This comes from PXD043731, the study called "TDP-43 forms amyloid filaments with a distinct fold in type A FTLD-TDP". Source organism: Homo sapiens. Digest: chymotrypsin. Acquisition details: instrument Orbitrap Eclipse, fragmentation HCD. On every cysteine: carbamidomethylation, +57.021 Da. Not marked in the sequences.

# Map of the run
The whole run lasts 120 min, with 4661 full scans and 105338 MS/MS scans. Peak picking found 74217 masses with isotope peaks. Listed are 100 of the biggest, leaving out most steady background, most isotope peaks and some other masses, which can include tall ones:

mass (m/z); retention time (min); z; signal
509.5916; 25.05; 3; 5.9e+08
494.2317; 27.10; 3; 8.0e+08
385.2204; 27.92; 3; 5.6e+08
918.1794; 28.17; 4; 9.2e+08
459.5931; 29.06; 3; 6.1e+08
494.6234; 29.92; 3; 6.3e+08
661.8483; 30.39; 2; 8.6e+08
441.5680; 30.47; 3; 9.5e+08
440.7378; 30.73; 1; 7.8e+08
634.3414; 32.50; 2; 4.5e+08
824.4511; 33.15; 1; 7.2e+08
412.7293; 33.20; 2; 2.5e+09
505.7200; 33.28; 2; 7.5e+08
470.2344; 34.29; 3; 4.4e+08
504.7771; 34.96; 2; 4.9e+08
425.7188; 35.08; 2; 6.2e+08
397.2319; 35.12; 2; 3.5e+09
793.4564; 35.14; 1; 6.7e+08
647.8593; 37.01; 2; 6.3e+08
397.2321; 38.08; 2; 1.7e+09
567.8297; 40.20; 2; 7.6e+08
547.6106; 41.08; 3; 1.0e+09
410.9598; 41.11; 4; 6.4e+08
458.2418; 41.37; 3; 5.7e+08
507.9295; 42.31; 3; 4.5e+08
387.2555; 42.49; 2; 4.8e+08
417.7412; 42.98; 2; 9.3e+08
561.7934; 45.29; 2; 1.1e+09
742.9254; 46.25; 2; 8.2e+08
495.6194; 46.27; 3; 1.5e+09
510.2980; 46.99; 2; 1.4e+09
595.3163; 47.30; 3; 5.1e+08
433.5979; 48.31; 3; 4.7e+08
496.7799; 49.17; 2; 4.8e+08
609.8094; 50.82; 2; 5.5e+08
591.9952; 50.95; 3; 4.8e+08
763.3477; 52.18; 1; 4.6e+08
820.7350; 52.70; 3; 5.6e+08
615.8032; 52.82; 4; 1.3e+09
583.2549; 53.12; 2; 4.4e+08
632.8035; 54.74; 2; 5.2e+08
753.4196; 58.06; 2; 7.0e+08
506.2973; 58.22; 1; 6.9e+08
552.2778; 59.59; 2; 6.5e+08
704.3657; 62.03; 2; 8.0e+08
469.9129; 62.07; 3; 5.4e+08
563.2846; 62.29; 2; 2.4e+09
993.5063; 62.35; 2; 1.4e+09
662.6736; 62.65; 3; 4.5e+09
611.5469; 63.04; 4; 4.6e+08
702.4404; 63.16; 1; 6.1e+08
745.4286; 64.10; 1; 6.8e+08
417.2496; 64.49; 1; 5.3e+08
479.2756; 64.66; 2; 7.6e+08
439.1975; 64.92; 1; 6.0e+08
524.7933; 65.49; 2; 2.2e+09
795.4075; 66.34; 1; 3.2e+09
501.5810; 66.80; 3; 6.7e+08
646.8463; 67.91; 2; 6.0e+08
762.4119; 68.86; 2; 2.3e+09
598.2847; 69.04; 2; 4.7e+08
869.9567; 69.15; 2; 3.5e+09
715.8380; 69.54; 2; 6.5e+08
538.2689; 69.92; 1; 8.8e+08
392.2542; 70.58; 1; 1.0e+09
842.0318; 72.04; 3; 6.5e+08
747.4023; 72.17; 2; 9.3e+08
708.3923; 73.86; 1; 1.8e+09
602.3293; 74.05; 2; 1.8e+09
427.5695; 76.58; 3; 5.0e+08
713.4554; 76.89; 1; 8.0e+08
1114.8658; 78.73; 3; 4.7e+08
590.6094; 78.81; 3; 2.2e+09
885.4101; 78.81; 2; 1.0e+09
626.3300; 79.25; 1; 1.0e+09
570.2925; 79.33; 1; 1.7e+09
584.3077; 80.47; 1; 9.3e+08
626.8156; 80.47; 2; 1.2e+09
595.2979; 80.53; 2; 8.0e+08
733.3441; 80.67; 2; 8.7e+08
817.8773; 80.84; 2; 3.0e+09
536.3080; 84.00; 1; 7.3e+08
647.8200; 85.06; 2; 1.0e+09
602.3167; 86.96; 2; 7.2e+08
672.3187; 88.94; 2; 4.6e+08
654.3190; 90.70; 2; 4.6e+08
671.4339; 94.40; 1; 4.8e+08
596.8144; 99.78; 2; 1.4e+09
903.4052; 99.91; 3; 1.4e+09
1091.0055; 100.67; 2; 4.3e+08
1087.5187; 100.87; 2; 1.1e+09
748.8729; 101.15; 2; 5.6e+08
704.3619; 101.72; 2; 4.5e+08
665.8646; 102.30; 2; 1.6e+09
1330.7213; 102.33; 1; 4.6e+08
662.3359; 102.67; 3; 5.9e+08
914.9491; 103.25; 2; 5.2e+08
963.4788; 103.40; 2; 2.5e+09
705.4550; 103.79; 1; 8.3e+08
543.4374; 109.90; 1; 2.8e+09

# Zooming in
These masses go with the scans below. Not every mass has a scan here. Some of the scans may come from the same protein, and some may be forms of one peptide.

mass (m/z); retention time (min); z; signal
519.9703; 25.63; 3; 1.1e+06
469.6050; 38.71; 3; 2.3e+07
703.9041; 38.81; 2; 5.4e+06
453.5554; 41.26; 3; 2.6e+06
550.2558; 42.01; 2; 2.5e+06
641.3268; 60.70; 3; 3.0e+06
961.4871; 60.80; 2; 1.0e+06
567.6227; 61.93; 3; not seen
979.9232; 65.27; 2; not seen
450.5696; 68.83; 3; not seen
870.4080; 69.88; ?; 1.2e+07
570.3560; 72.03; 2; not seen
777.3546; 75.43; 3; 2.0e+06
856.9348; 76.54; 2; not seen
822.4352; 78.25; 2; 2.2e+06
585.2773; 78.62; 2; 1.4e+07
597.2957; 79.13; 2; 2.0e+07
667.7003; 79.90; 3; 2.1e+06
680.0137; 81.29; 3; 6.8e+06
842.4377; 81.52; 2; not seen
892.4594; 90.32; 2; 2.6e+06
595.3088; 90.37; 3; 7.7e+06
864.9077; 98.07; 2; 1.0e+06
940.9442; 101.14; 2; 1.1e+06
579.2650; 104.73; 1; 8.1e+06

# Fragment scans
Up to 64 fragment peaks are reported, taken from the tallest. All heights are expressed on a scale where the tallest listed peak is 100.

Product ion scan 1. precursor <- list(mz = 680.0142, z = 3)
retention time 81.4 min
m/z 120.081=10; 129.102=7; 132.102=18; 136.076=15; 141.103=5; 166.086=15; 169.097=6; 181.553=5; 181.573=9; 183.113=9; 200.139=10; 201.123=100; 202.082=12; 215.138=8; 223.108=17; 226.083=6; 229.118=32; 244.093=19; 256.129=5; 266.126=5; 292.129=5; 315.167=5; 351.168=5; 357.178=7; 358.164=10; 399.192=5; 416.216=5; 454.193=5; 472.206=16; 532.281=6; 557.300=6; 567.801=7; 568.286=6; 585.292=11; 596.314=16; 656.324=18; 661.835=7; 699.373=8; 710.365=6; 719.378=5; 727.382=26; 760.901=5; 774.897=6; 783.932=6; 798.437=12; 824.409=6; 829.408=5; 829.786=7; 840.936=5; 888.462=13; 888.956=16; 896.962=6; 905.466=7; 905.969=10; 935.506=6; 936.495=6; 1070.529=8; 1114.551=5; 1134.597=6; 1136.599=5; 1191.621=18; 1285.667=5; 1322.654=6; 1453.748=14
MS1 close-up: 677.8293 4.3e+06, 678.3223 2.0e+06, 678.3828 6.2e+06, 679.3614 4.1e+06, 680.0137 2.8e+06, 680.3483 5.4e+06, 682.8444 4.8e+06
Match: DLENLPASKDSIVHQAGML
Confidence in the match: 0.99
Source protein: Actin-related protein 2/3 complex subunit 2 (ARPC2, O15144)
Marked peaks:
132.10	y1
656.32	y6
1070.53	y10
1285.67	y12
1453.75	y14
727.38	y14(2+)
783.93	y15(2+)
840.94	y16(2+)
905.47	y17(2+)
229.12	b2
358.16	b3
472.21	b4
585.29	b5
824.41	b15(2+)
888.46	b17(2+)
896.96	y17-NH3(2+)
454.19	b4-H2O
201.12	a2
557.30	a5
141.10	PA-CO internal
169.10	PA internal
226.08	EN-H2O internal
244.09	EN internal
256.13	PAS internal
266.13	HQ internal
357.18	LEN internal
888.96	b17(2+) iso1
905.97	y17(2+) iso1

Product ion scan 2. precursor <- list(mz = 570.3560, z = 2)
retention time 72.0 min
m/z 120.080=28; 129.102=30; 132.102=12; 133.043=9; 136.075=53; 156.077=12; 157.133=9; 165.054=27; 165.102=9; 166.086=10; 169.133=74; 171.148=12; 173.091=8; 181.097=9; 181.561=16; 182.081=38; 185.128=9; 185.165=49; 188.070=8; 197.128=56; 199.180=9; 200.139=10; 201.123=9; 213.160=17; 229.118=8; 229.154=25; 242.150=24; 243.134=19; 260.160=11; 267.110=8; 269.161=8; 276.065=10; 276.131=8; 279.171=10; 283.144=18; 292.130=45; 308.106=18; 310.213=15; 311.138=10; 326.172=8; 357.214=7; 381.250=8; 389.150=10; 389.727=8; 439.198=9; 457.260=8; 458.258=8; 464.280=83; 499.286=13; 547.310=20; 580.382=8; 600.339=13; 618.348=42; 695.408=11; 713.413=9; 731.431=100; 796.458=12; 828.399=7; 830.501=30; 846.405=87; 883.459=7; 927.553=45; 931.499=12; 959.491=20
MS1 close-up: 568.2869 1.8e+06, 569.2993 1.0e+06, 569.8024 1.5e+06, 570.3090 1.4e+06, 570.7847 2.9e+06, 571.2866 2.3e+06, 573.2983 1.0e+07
Match: IVPVIAKADTL
Confidence in the match: 0.98
Source protein: Septin-2 (SEPTIN2, Q15019) (or a close relative)
Marked peaks:
132.10	y1
547.31	y5
618.35	y6
731.43	y7
830.50	y8
927.55	y9
464.28	y9(2+)
213.16	b2
310.21	b3
600.34	y6-H2O
357.21	y7-H2O(2+)
185.17	a2
381.25	PVIA internal
580.38	PVIAKA internal

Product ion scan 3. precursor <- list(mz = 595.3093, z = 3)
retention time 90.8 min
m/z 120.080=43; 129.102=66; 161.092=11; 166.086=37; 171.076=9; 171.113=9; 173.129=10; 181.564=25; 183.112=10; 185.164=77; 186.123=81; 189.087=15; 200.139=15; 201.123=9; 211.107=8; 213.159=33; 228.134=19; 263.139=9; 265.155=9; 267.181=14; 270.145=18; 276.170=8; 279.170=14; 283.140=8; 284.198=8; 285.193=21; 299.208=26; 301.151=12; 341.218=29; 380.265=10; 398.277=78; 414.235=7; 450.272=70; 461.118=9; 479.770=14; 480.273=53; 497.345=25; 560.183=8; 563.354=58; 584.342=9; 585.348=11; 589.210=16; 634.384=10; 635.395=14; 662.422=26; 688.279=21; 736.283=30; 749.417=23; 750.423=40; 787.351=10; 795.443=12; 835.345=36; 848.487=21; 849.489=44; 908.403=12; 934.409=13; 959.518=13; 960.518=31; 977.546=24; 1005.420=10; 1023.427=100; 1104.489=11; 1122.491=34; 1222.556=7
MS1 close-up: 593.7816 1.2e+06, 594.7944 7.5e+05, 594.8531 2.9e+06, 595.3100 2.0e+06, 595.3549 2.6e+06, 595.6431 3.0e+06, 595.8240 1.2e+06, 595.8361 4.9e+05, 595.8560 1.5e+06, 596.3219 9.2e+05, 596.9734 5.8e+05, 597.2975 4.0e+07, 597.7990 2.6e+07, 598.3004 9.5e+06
Match: STVFKDDDDVVIGKVF
Confidence in the match: 0.99
Source protein: Actin-related protein 2/3 complex subunit 2 (ARPC2, O15144)
Marked peaks:
166.09	y1
265.16	y2
450.27	y4
563.35	y5
662.42	y6
189.09	b2
908.40	b8
1023.43	b9
1122.49	b10
171.08	b2-H2O
270.15	b3-H2O
1005.42	b9-H2O
1104.49	b10-H2O
161.09	a2
285.19	GKV internal
299.21	IGK internal
398.28	VIGK internal
461.12	DDDD internal
120.08	imm(F)

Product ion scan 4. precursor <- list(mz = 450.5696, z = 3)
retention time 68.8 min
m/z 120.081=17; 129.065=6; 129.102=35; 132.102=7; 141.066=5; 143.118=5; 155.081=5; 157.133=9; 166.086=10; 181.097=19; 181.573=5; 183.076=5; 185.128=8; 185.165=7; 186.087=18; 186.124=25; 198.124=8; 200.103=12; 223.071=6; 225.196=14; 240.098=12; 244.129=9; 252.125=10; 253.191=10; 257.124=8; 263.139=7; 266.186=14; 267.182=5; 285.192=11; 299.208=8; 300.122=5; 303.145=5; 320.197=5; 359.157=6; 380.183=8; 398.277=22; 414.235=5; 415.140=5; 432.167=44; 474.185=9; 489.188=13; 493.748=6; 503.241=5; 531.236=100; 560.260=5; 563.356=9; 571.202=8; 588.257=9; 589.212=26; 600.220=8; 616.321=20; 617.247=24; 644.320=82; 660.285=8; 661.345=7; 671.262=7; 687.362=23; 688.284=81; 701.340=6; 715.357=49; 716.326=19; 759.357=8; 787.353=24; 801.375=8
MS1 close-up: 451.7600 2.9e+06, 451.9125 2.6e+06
Against scan 3, this peptide measures about 434.22 Da lighter. Recurring here: that scan's y1 and y5. Moved by the same mass: scan 3's b8 to 474.19 (b4 here), b9 to 589.21 (b5 here), b10 to 688.28 (b6 here).
Match: KDDDDVVIGKVF
Confidence in the match: 0.99
Source protein: Actin-related protein 2/3 complex subunit 2 (ARPC2, O15144)
Marked peaks:
166.09	y1
563.36	y5
244.13	b2
359.16	b3
474.19	b4
589.21	b5
688.28	b6
787.35	b7
571.20	b5-H2O
660.29	a6
759.36	a7
285.19	GKV internal
299.21	IGK internal
398.28	VIGK internal
120.08	imm(F)

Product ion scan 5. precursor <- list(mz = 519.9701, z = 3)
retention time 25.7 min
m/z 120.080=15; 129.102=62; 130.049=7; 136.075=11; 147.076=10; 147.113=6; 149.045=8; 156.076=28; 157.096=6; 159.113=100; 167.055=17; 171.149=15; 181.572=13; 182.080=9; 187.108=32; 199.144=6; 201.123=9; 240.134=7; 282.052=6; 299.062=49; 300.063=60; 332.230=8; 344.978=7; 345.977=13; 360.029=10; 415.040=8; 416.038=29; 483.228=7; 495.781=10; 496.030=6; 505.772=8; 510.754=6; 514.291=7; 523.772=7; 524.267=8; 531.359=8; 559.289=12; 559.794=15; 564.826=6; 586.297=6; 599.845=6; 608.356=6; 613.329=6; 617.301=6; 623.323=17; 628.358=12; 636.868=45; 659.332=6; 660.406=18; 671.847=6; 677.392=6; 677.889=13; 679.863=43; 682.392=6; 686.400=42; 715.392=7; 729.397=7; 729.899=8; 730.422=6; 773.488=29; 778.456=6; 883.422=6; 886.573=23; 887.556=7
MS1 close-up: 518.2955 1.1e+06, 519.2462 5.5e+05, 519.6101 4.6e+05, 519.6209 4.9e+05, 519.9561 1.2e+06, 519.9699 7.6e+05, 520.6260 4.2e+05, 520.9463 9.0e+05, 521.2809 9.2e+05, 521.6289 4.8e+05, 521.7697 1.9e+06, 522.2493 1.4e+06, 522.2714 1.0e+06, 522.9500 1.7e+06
Match: SVVGSNQLIEAKGKK
Confidence in the match: 0.99
Source protein: Septin-2 (SEPTIN2, Q15019)
Marked peaks:
147.11	y1
332.23	y3
531.36	y5
660.41	y6
773.49	y7
886.57	y8
608.36	y11(2+)
636.87	y12(2+)
686.40	y13(2+)
187.11	b2
129.10	y1-H2O
599.85	y11-NH3(2+)
628.36	y12-NH3(2+)
677.39	y13-H2O(2+)
677.89	y13-NH3(2+)
159.11	a2
514.29	parent-NH3(3+)

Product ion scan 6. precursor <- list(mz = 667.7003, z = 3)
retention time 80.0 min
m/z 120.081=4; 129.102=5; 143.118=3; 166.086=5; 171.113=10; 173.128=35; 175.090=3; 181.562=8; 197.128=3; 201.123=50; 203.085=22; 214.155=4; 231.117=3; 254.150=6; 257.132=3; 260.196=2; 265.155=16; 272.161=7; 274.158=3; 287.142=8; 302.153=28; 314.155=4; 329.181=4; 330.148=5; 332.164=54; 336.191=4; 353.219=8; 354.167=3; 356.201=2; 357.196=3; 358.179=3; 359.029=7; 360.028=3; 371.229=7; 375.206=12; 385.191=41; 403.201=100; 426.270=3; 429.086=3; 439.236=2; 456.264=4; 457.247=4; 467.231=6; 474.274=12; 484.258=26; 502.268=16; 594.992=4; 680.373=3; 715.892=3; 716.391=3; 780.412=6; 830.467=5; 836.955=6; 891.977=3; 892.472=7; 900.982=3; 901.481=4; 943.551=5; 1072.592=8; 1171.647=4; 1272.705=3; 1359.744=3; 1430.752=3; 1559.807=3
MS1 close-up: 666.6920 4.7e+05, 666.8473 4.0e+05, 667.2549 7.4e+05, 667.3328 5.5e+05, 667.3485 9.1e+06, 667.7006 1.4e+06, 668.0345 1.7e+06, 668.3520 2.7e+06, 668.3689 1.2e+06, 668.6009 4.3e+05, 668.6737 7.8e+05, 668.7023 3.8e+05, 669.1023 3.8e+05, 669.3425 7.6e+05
Match: TVQIEASTVEIEERGVKL
Confidence in the match: 0.99
Source protein: Septin-2 (SEPTIN2, Q15019)
Marked peaks:
260.20	y2
830.47	y7
943.55	y8
1072.59	y9
1272.71	y11
1359.74	y12
680.37	y12(2+)
715.89	y13(2+)
1559.81	y14
780.41	y14(2+)
836.96	y15(2+)
900.98	y16(2+)
201.12	b2
329.18	b3
891.98	y16-H2O(2+)
892.47	y16-NH3(2+)
173.13	a2
716.39	y13(2+) iso1
901.48	y16(2+) iso1

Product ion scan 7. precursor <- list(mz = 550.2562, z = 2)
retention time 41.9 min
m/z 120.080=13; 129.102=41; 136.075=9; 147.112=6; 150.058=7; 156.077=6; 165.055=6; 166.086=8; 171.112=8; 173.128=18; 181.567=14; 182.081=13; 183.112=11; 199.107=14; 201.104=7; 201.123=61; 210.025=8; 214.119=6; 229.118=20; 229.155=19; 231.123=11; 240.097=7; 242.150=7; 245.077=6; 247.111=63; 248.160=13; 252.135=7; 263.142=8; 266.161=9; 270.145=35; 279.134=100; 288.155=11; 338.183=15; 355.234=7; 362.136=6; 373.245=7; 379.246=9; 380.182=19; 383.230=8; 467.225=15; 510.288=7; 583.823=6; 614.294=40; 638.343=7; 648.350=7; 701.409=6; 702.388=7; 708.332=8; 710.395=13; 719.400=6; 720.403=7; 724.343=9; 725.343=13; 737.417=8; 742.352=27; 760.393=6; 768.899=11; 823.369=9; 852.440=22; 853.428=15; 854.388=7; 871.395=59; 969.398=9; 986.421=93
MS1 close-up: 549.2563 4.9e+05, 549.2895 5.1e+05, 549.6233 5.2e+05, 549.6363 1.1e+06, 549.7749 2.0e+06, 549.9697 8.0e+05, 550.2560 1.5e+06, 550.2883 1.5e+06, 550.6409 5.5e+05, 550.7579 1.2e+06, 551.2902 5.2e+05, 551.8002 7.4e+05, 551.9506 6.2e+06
Match: IDEQFERY
Confidence in the match: 0.99
Source protein: Septin-2 (SEPTIN2, Q15019)
Marked peaks:
182.08	y1
338.18	y2
467.23	y3
614.29	y4
742.35	y5
871.40	y6
986.42	y7
229.12	b2
724.34	y5-H2O
969.40	y7-NH3
201.12	a2
120.08	imm(F)
136.08	imm(Y)

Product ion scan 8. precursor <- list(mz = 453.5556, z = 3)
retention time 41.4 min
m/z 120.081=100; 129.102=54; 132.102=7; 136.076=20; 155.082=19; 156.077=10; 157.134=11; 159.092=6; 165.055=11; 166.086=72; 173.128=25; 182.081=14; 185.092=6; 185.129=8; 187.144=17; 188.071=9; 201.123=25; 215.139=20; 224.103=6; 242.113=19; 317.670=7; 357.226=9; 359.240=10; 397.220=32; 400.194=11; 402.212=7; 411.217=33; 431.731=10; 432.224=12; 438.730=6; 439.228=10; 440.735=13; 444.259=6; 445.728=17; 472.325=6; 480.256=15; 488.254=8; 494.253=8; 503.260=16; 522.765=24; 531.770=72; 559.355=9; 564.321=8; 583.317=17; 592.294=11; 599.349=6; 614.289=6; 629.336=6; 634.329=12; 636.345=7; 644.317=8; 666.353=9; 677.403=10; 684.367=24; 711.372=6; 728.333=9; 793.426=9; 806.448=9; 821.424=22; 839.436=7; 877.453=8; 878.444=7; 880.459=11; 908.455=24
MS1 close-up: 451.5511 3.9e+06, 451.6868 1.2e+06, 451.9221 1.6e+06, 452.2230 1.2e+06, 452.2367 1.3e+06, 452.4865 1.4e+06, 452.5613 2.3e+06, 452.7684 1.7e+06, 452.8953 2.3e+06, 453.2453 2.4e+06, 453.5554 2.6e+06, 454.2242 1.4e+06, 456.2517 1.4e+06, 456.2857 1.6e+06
Match: SIRPETHSPGMF
Confidence in the match: 0.99
Source protein: Protein arginine N-methyltransferase 5 (PRMT5, O14744)
Marked peaks:
166.09	y1
201.12	b2
357.23	b3
583.32	b5
684.37	b6
821.42	b7
411.22	b7(2+)
908.46	b8
503.26	b9(2+)
531.77	b10(2+)
666.35	b6-H2O
402.21	b7-H2O(2+)
445.73	b8-H2O(2+)
494.25	b9-H2O(2+)
522.77	b10-H2O(2+)
173.13	a2
793.43	a7
880.46	a8
155.08	PG internal
185.09	SP internal
224.10	SPG-H2O internal
242.11	SPG internal
120.08	imm(F)

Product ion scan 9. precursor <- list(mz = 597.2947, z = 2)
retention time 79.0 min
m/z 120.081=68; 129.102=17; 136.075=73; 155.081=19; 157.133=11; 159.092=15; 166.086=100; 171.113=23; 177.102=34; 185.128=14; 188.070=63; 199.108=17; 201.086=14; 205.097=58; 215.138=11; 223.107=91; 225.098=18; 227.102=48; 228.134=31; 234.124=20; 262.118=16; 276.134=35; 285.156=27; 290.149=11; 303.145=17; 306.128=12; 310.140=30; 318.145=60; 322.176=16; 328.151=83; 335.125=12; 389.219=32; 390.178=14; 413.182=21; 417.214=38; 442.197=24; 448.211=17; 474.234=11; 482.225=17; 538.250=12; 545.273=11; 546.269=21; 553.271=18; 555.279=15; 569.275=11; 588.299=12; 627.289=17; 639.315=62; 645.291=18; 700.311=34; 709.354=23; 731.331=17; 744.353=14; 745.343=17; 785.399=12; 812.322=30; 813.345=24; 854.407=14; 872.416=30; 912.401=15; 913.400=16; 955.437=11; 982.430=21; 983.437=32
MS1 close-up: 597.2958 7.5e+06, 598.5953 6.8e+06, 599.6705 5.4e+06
Match: INPETPGYVGF
Confidence in the match: 0.99
Source protein: Septin-2 (SEPTIN2, Q15019)
Marked peaks:
166.09	y1
223.11	y2
322.18	y3
639.32	y6
228.13	b2
555.28	b5
709.35	b7
872.42	b8
205.10	y2-H2O
538.25	b5-NH3
854.41	b8-H2O
310.14	PET-H2O internal
318.15	PGY internal
328.15	PET internal
417.21	PGYV internal
442.20	NPET internal
474.23	PGYVG internal
482.23	PETPG internal
645.29	PETPGY internal
120.08	imm(F)
136.08	imm(Y)

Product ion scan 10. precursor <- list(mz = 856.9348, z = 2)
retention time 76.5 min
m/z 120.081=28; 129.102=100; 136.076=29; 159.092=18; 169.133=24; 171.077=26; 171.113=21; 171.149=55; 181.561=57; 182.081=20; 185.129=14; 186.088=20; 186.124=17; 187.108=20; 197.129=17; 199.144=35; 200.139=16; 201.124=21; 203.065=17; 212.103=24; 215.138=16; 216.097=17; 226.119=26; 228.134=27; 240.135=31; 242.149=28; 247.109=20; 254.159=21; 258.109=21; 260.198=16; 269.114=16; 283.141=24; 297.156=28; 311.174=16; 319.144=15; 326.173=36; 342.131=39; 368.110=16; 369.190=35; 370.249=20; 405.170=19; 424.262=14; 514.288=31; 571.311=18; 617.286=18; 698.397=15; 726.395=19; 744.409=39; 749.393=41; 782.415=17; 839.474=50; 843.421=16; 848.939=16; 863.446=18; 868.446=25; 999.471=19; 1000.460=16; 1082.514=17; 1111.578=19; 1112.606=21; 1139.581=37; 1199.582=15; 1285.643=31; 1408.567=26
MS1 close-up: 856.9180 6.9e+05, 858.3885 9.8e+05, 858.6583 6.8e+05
Match: unidentified

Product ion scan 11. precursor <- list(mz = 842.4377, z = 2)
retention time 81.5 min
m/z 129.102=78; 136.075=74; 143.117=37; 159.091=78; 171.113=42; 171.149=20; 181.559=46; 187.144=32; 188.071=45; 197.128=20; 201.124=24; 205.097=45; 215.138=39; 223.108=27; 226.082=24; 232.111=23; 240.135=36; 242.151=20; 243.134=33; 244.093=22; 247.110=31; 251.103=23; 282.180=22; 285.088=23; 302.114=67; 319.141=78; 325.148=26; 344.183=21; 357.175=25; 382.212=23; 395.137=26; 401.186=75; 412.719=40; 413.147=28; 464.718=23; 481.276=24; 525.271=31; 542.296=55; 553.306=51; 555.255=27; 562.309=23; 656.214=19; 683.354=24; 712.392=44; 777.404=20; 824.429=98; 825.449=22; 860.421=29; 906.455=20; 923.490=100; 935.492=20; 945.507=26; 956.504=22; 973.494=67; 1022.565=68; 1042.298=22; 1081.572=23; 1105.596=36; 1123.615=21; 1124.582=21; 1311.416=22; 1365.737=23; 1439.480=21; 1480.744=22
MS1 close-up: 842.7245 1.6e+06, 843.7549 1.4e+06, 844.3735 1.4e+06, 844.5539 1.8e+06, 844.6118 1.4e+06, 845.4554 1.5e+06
Match: AVEKNPNAVVTLENW
Confidence in the match: 0.99
Source protein: Protein arginine N-methyltransferase 5 (PRMT5, O14744)
Marked peaks:
205.10	y1
319.14	y2
171.11	b2
542.30	b5
824.43	b8
412.72	b8(2+)
923.49	b9
1022.57	b10
1123.62	b11
562.31	b11(2+)
1365.74	b13
302.11	y2-NH3
1124.58	y10-H2O
525.27	b5-NH3
1105.60	b11-H2O
553.31	b11-H2O(2+)
143.12	a2
187.14	TL-CO internal
197.13	TL-H2O internal
201.12	VT internal
215.14	TL internal
226.08	EN-H2O internal
243.13	LE internal
244.09	EN internal
344.18	TLE internal
357.18	LEN internal
382.21	PNAV internal
481.28	PNAVV internal
159.09	imm(W)

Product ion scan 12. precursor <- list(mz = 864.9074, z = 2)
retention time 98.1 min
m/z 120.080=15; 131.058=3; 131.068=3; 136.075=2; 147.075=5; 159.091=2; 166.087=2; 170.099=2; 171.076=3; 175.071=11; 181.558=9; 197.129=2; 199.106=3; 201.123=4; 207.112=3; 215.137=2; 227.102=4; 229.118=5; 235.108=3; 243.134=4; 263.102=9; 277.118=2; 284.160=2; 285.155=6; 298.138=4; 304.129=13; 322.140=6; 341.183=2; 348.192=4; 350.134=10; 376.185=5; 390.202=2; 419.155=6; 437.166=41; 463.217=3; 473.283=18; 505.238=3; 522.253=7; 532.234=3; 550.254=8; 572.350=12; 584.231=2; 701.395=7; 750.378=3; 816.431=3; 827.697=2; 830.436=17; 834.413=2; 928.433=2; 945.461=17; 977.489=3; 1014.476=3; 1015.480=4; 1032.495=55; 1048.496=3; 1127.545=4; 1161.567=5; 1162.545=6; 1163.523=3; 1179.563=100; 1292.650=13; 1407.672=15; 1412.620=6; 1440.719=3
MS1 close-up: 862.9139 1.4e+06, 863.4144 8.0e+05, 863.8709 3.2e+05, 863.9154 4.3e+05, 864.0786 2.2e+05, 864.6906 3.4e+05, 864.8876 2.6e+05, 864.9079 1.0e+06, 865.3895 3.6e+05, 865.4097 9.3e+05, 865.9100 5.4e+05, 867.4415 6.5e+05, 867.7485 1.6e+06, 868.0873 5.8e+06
Match: SSFDIFSDEEVRQGL
Confidence in the match: 0.99
Source protein: Glutaredoxin-3 (GLRX3, O76003)
Marked peaks:
473.28	y4
572.35	y5
701.40	y6
830.44	y7
945.46	y8
1032.50	y9
1179.56	y10
1292.65	y11
1407.67	y12
175.07	b2
322.14	b3
437.17	b4
550.25	b5
1412.62	b12
928.43	y8-NH3
1014.48	y9-H2O
1162.55	y10-NH3
304.13	b3-H2O
419.16	b4-H2O
147.08	a2
522.25	a5
201.12	DI-CO internal
207.11	SF-CO internal
229.12	DI internal
235.11	SF internal
263.10	FD internal
348.19	IFS internal
350.13	SFD internal
376.19	FDI internal
463.22	SFDI internal
120.08	imm(F)

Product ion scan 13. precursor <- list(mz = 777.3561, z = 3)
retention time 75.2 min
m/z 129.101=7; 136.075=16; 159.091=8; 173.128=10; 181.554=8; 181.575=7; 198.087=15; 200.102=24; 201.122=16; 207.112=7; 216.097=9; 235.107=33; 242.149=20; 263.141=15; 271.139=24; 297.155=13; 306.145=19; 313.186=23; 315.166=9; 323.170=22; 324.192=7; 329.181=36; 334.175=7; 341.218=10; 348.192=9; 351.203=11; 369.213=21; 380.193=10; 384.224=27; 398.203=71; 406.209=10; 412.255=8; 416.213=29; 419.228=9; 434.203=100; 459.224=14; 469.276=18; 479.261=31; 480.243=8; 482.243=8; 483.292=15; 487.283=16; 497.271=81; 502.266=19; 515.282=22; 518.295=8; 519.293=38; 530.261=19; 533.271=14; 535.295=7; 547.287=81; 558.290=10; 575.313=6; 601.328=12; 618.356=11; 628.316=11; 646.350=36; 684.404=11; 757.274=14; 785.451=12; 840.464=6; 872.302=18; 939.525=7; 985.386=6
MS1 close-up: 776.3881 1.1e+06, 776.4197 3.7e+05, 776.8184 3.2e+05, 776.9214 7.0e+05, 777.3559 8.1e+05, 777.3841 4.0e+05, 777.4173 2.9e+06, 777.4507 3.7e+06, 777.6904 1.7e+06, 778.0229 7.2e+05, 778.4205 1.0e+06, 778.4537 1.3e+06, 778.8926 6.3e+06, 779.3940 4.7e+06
Match: RLTVVDTPGYGDAIN[+0.9840]CRDCF
Confidence in the match: 0.90
Source protein: Septin-2 (SEPTIN2, Q15019)
Marked peaks:
757.27	y5
872.30	y6
985.39	y7
684.40	b6
785.45	b7
939.53	b9
384.22	b7-H2O(2+)
136.08	imm(Y)

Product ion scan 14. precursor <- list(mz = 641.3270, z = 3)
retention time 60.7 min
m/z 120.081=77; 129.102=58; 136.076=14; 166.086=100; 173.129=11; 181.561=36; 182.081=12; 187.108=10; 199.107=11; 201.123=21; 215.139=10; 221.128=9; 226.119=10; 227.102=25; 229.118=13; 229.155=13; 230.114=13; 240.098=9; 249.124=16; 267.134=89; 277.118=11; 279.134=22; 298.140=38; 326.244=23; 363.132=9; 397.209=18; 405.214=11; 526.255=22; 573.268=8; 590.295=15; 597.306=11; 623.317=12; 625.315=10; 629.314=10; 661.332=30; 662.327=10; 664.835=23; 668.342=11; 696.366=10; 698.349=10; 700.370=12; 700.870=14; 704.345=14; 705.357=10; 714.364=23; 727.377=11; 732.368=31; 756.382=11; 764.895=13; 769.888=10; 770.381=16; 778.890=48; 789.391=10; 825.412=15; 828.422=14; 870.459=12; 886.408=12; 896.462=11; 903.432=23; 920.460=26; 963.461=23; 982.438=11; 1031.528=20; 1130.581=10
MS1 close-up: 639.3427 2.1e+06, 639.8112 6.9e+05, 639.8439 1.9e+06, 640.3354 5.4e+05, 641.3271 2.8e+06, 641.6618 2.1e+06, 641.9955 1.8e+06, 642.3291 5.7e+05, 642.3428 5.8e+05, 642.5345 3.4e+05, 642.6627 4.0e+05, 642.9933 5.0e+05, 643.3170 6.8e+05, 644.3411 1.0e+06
Match: KFENAAAGNKPEAVEVTF
Confidence in the match: 0.99
Source protein: Actin-related protein 2/3 complex subunit 2 (ARPC2, O15144)
Marked peaks:
166.09	y1
267.13	y2
405.21	b3
590.30	b5
661.33	b6
732.37	b7
789.39	b8
903.43	b9
1031.53	b10
629.31	b12(2+)
664.84	b13(2+)
714.36	b14(2+)
778.89	b15(2+)
828.42	b16(2+)
249.12	y2-H2O
573.27	b5-NH3
886.41	b9-NH3
705.36	b14-H2O(2+)
769.89	b15-H2O(2+)
770.38	b15-NH3(2+)
173.13	VT-CO internal
199.11	PE-CO internal
201.12	VT internal
227.10	PE internal
229.12	VE internal
277.12	FE internal
298.14	PEA internal
397.21	PEAV internal
526.26	PEAVE internal
120.08	imm(F)

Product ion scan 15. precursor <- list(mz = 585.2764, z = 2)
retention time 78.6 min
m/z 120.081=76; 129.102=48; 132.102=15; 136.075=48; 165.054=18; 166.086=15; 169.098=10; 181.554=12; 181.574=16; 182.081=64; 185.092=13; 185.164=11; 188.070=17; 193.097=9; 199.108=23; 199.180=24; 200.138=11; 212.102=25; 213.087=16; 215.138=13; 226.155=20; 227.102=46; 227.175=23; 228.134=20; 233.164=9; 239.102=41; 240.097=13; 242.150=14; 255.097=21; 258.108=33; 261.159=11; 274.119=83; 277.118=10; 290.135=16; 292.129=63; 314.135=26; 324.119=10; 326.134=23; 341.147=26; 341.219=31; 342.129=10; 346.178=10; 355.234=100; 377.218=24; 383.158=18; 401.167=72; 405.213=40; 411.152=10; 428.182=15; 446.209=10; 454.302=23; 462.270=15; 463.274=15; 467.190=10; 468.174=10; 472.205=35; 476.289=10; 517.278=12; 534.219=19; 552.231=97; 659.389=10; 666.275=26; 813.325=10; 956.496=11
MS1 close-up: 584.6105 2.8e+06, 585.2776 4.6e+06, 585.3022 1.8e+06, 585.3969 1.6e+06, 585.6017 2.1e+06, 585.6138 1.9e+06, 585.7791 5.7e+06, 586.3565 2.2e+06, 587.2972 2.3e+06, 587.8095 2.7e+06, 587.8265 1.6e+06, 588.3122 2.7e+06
Match: GSFLVNPESGY
Confidence in the match: 0.99
Source protein: Actin-related protein 2/3 complex subunit 2 (ARPC2, O15144)
Marked peaks:
182.08	y1
239.10	y2
326.13	y3
552.23	y5
666.28	y6
292.13	b3
405.21	b4
534.22	y5-H2O
274.12	b3-H2O
377.22	a4
314.14	PES internal
341.15	NPE internal
120.08	imm(F)
136.08	imm(Y)

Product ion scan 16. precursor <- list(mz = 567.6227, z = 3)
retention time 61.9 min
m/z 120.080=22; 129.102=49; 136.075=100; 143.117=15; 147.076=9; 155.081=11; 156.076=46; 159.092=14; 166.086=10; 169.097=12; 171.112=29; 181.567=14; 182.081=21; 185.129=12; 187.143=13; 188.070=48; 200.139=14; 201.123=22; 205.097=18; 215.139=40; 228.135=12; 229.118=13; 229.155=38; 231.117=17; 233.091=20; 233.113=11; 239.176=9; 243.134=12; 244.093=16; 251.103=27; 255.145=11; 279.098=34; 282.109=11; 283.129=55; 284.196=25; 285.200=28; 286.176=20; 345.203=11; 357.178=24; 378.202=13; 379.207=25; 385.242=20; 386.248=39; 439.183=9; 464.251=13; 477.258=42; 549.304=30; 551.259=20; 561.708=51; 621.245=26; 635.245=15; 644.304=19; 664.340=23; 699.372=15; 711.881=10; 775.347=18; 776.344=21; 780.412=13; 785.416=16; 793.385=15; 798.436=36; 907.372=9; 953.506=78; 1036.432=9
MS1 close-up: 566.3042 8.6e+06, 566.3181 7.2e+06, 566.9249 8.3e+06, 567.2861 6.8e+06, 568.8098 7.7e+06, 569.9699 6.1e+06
Match: YDLENLPASKDSIVH
Confidence in the match: 0.90
Source protein: Actin-related protein 2/3 complex subunit 2 (ARPC2, O15144)
Marked peaks:
156.08	y1
255.15	y2
228.14	y4(2+)
785.42	y7
953.51	y9
477.26	y9(2+)
711.88	y13(2+)
279.10	b2
251.10	a2
357.18	LEN internal
136.08	imm(Y)

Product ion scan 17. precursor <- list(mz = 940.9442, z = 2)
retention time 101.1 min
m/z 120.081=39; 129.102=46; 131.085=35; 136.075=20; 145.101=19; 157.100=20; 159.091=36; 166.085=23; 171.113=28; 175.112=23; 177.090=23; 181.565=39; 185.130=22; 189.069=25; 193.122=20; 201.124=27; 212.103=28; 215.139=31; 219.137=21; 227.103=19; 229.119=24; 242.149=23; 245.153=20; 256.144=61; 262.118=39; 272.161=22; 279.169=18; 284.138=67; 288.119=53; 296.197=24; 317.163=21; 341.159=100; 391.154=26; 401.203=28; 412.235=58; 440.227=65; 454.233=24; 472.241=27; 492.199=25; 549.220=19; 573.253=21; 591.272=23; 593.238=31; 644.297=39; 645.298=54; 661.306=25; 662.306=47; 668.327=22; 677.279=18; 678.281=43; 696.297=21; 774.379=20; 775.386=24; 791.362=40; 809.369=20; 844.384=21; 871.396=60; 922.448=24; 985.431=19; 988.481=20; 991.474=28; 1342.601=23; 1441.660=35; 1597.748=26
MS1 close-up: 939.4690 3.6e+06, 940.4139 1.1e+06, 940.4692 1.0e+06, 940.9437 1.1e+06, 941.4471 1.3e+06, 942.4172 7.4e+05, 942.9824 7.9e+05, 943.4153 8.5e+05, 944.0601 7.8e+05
Match: PWGVVEVENPEHNDFL
Confidence in the match: 0.99
Source protein: Septin-2 (SEPTIN2, Q15019)
Marked peaks:
279.17	y2
645.30	y5
871.40	y7
985.43	y8
1342.60	y11
1441.66	y12
1597.75	y14
284.14	b2
341.16	b3
440.23	b4
668.33	b6
549.22	y9-NH3(2+)
256.14	a2
412.24	a4
120.08	imm(F)
159.09	imm(W)

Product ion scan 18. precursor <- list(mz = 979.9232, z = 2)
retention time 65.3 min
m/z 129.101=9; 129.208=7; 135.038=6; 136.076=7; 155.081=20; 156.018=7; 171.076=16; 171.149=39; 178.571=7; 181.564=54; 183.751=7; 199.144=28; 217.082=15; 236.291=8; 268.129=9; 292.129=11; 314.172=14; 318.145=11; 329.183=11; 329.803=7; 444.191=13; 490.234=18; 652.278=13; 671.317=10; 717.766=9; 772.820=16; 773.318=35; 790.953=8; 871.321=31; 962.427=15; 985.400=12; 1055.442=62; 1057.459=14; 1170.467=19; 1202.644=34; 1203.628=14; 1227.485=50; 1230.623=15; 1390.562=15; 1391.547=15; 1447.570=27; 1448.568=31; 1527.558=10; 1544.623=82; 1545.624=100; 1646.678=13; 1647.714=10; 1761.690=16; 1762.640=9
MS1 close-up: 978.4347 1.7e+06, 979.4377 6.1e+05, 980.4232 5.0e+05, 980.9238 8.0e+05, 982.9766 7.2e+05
Match: VVDTPGYGDAINCRDCF
Confidence in the match: 0.99
Source protein: Septin-2 (SEPTIN2, Q15019)
Marked peaks:
871.32	y6
1055.44	y8
1170.47	y9
1227.49	y10
1390.56	y11
1447.57	y12
1544.62	y13
772.82	y13(2+)
199.14	b2
314.17	b3
171.15	a2
318.15	PGY internal
136.08	imm(Y)
1448.57	y12 iso1
1545.62	y13 iso1

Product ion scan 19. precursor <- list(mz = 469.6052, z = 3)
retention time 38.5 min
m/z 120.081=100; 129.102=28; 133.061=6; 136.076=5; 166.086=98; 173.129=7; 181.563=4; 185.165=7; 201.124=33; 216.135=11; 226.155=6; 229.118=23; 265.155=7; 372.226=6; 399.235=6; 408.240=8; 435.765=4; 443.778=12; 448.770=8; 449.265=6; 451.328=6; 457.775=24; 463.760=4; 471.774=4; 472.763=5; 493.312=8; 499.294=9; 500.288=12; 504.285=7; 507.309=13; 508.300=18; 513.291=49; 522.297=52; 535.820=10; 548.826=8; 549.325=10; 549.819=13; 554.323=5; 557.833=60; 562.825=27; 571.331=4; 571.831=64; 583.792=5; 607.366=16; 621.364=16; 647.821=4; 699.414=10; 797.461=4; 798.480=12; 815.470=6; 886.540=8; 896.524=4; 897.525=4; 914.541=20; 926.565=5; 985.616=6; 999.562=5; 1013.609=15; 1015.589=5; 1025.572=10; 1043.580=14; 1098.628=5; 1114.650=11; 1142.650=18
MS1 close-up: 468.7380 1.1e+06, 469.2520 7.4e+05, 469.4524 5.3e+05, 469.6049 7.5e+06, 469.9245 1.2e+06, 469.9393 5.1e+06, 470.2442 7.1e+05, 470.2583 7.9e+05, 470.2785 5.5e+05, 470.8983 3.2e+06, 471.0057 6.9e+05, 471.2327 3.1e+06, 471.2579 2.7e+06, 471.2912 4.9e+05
Match: VESKKDRVTVVF
Confidence in the match: 0.90
Source protein: Actin-related protein 2/3 complex subunit 2 (ARPC2, O15144)
Marked peaks:
166.09	y1
265.16	y2
229.12	b2
471.77	b8(2+)
1043.58	b9
522.30	b9(2+)
1142.65	b10
571.83	b10(2+)
621.36	b11(2+)
1025.57	b9-H2O
513.29	b9-H2O(2+)
562.83	b10-H2O(2+)
201.12	a2
1015.59	a9
216.14	SK internal
372.23	KKD internal
120.08	imm(F)

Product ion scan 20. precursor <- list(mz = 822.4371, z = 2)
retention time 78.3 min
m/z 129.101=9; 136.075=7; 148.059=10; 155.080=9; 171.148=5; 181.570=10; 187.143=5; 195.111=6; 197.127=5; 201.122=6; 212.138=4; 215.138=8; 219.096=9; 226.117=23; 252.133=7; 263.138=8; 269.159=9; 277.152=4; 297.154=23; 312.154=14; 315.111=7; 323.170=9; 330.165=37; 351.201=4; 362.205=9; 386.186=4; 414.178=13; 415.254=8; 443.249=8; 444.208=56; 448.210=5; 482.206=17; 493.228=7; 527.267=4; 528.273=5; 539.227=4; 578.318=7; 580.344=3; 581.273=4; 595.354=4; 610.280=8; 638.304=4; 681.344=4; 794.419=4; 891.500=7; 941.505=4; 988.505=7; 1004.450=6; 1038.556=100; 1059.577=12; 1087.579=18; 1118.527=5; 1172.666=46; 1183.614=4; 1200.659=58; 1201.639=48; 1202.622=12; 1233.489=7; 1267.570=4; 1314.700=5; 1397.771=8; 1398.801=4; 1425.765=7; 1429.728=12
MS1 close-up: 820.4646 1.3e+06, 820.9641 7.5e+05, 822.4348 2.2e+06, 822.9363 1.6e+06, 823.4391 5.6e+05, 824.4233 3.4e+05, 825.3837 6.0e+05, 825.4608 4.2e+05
Match: LTDLYPERVIPGAAE
Confidence in the match: 0.99
Source protein: Septin-2 (SEPTIN2, Q15019)
Marked peaks:
148.06	y1
219.10	y2
444.21	y5
941.51	y9
1038.56	y10
1314.70	y12
1429.73	y13
215.14	b2
330.17	b3
443.25	b4
988.51	b8
1087.58	b9
1200.66	b10
1425.77	b13
197.13	b2-H2O
312.15	b3-H2O
187.14	a2
415.25	a4
1059.58	a9
1172.67	a10
1397.77	a13
155.08	PG internal
226.12	PGA internal
277.15	LY internal
297.15	PGAA internal
493.23	TDLY internal
595.35	PERVI internal
136.08	imm(Y)

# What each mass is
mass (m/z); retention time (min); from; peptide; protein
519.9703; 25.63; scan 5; SVVGSNQLIEAKGKK; SEPTIN2
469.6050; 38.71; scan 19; VESKKDRVTVVF; ARPC2
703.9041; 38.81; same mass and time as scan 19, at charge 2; VESKKDRVTVVF; ARPC2
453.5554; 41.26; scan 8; SIRPETHSPGMF; PRMT5
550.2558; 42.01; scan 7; IDEQFERY; SEPTIN2
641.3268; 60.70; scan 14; KFENAAAGNKPEAVEVTF; ARPC2
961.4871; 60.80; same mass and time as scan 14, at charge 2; KFENAAAGNKPEAVEVTF; ARPC2
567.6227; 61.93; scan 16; YDLENLPASKDSIVH; ARPC2
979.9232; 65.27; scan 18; VVDTPGYGDAINCRDCF; SEPTIN2
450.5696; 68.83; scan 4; KDDDDVVIGKVF; ARPC2
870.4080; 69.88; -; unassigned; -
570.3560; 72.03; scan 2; IVPVIAKADTL; SEPTIN2 (or a close relative)
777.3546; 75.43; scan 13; RLTVVDTPGYGDAIN[+0.9840]CRDCF; SEPTIN2
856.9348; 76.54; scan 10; unassigned; -
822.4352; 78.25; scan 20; LTDLYPERVIPGAAE; SEPTIN2
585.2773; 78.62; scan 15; GSFLVNPESGY; ARPC2
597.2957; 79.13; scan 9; INPETPGYVGF; SEPTIN2
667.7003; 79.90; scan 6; TVQIEASTVEIEERGVKL; SEPTIN2
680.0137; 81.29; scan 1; DLENLPASKDSIVHQAGML; ARPC2
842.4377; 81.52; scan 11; AVEKNPNAVVTLENW; PRMT5
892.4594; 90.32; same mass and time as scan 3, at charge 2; STVFKDDDDVVIGKVF; ARPC2
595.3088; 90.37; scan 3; STVFKDDDDVVIGKVF; ARPC2
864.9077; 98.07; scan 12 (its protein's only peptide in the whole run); SSFDIFSDEEVRQGL; GLRX3 (rests on one peptide)
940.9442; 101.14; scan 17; PWGVVEVENPEHNDFL; SEPTIN2
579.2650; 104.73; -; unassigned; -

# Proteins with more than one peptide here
- Scans 1, 3, 4, 14, 15, 16 and 19: 7 peptides of Actin-related protein 2/3 complex subunit 2 (ARPC2, O15144). These scans cover residues 18-35, 81-91, 97-116 and 154-181 of its 300 residues.
- Scans 2, 5, 6, 7, 9, 13, 17, 18 and 20: 9 peptides of Septin-2 (SEPTIN2, Q15019). These scans cover residues 10-20, 59-73, 78-115, 122-129, 177-187, 238-252 and 259-274 of its 361 residues. 1 of the peptides could also come from a close relative.
- Scans 8 and 11: 2 peptides of Protein arginine N-methyltransferase 5 (PRMT5, O14744). These scans cover residues 390-404 and 566-577 of its 637 residues.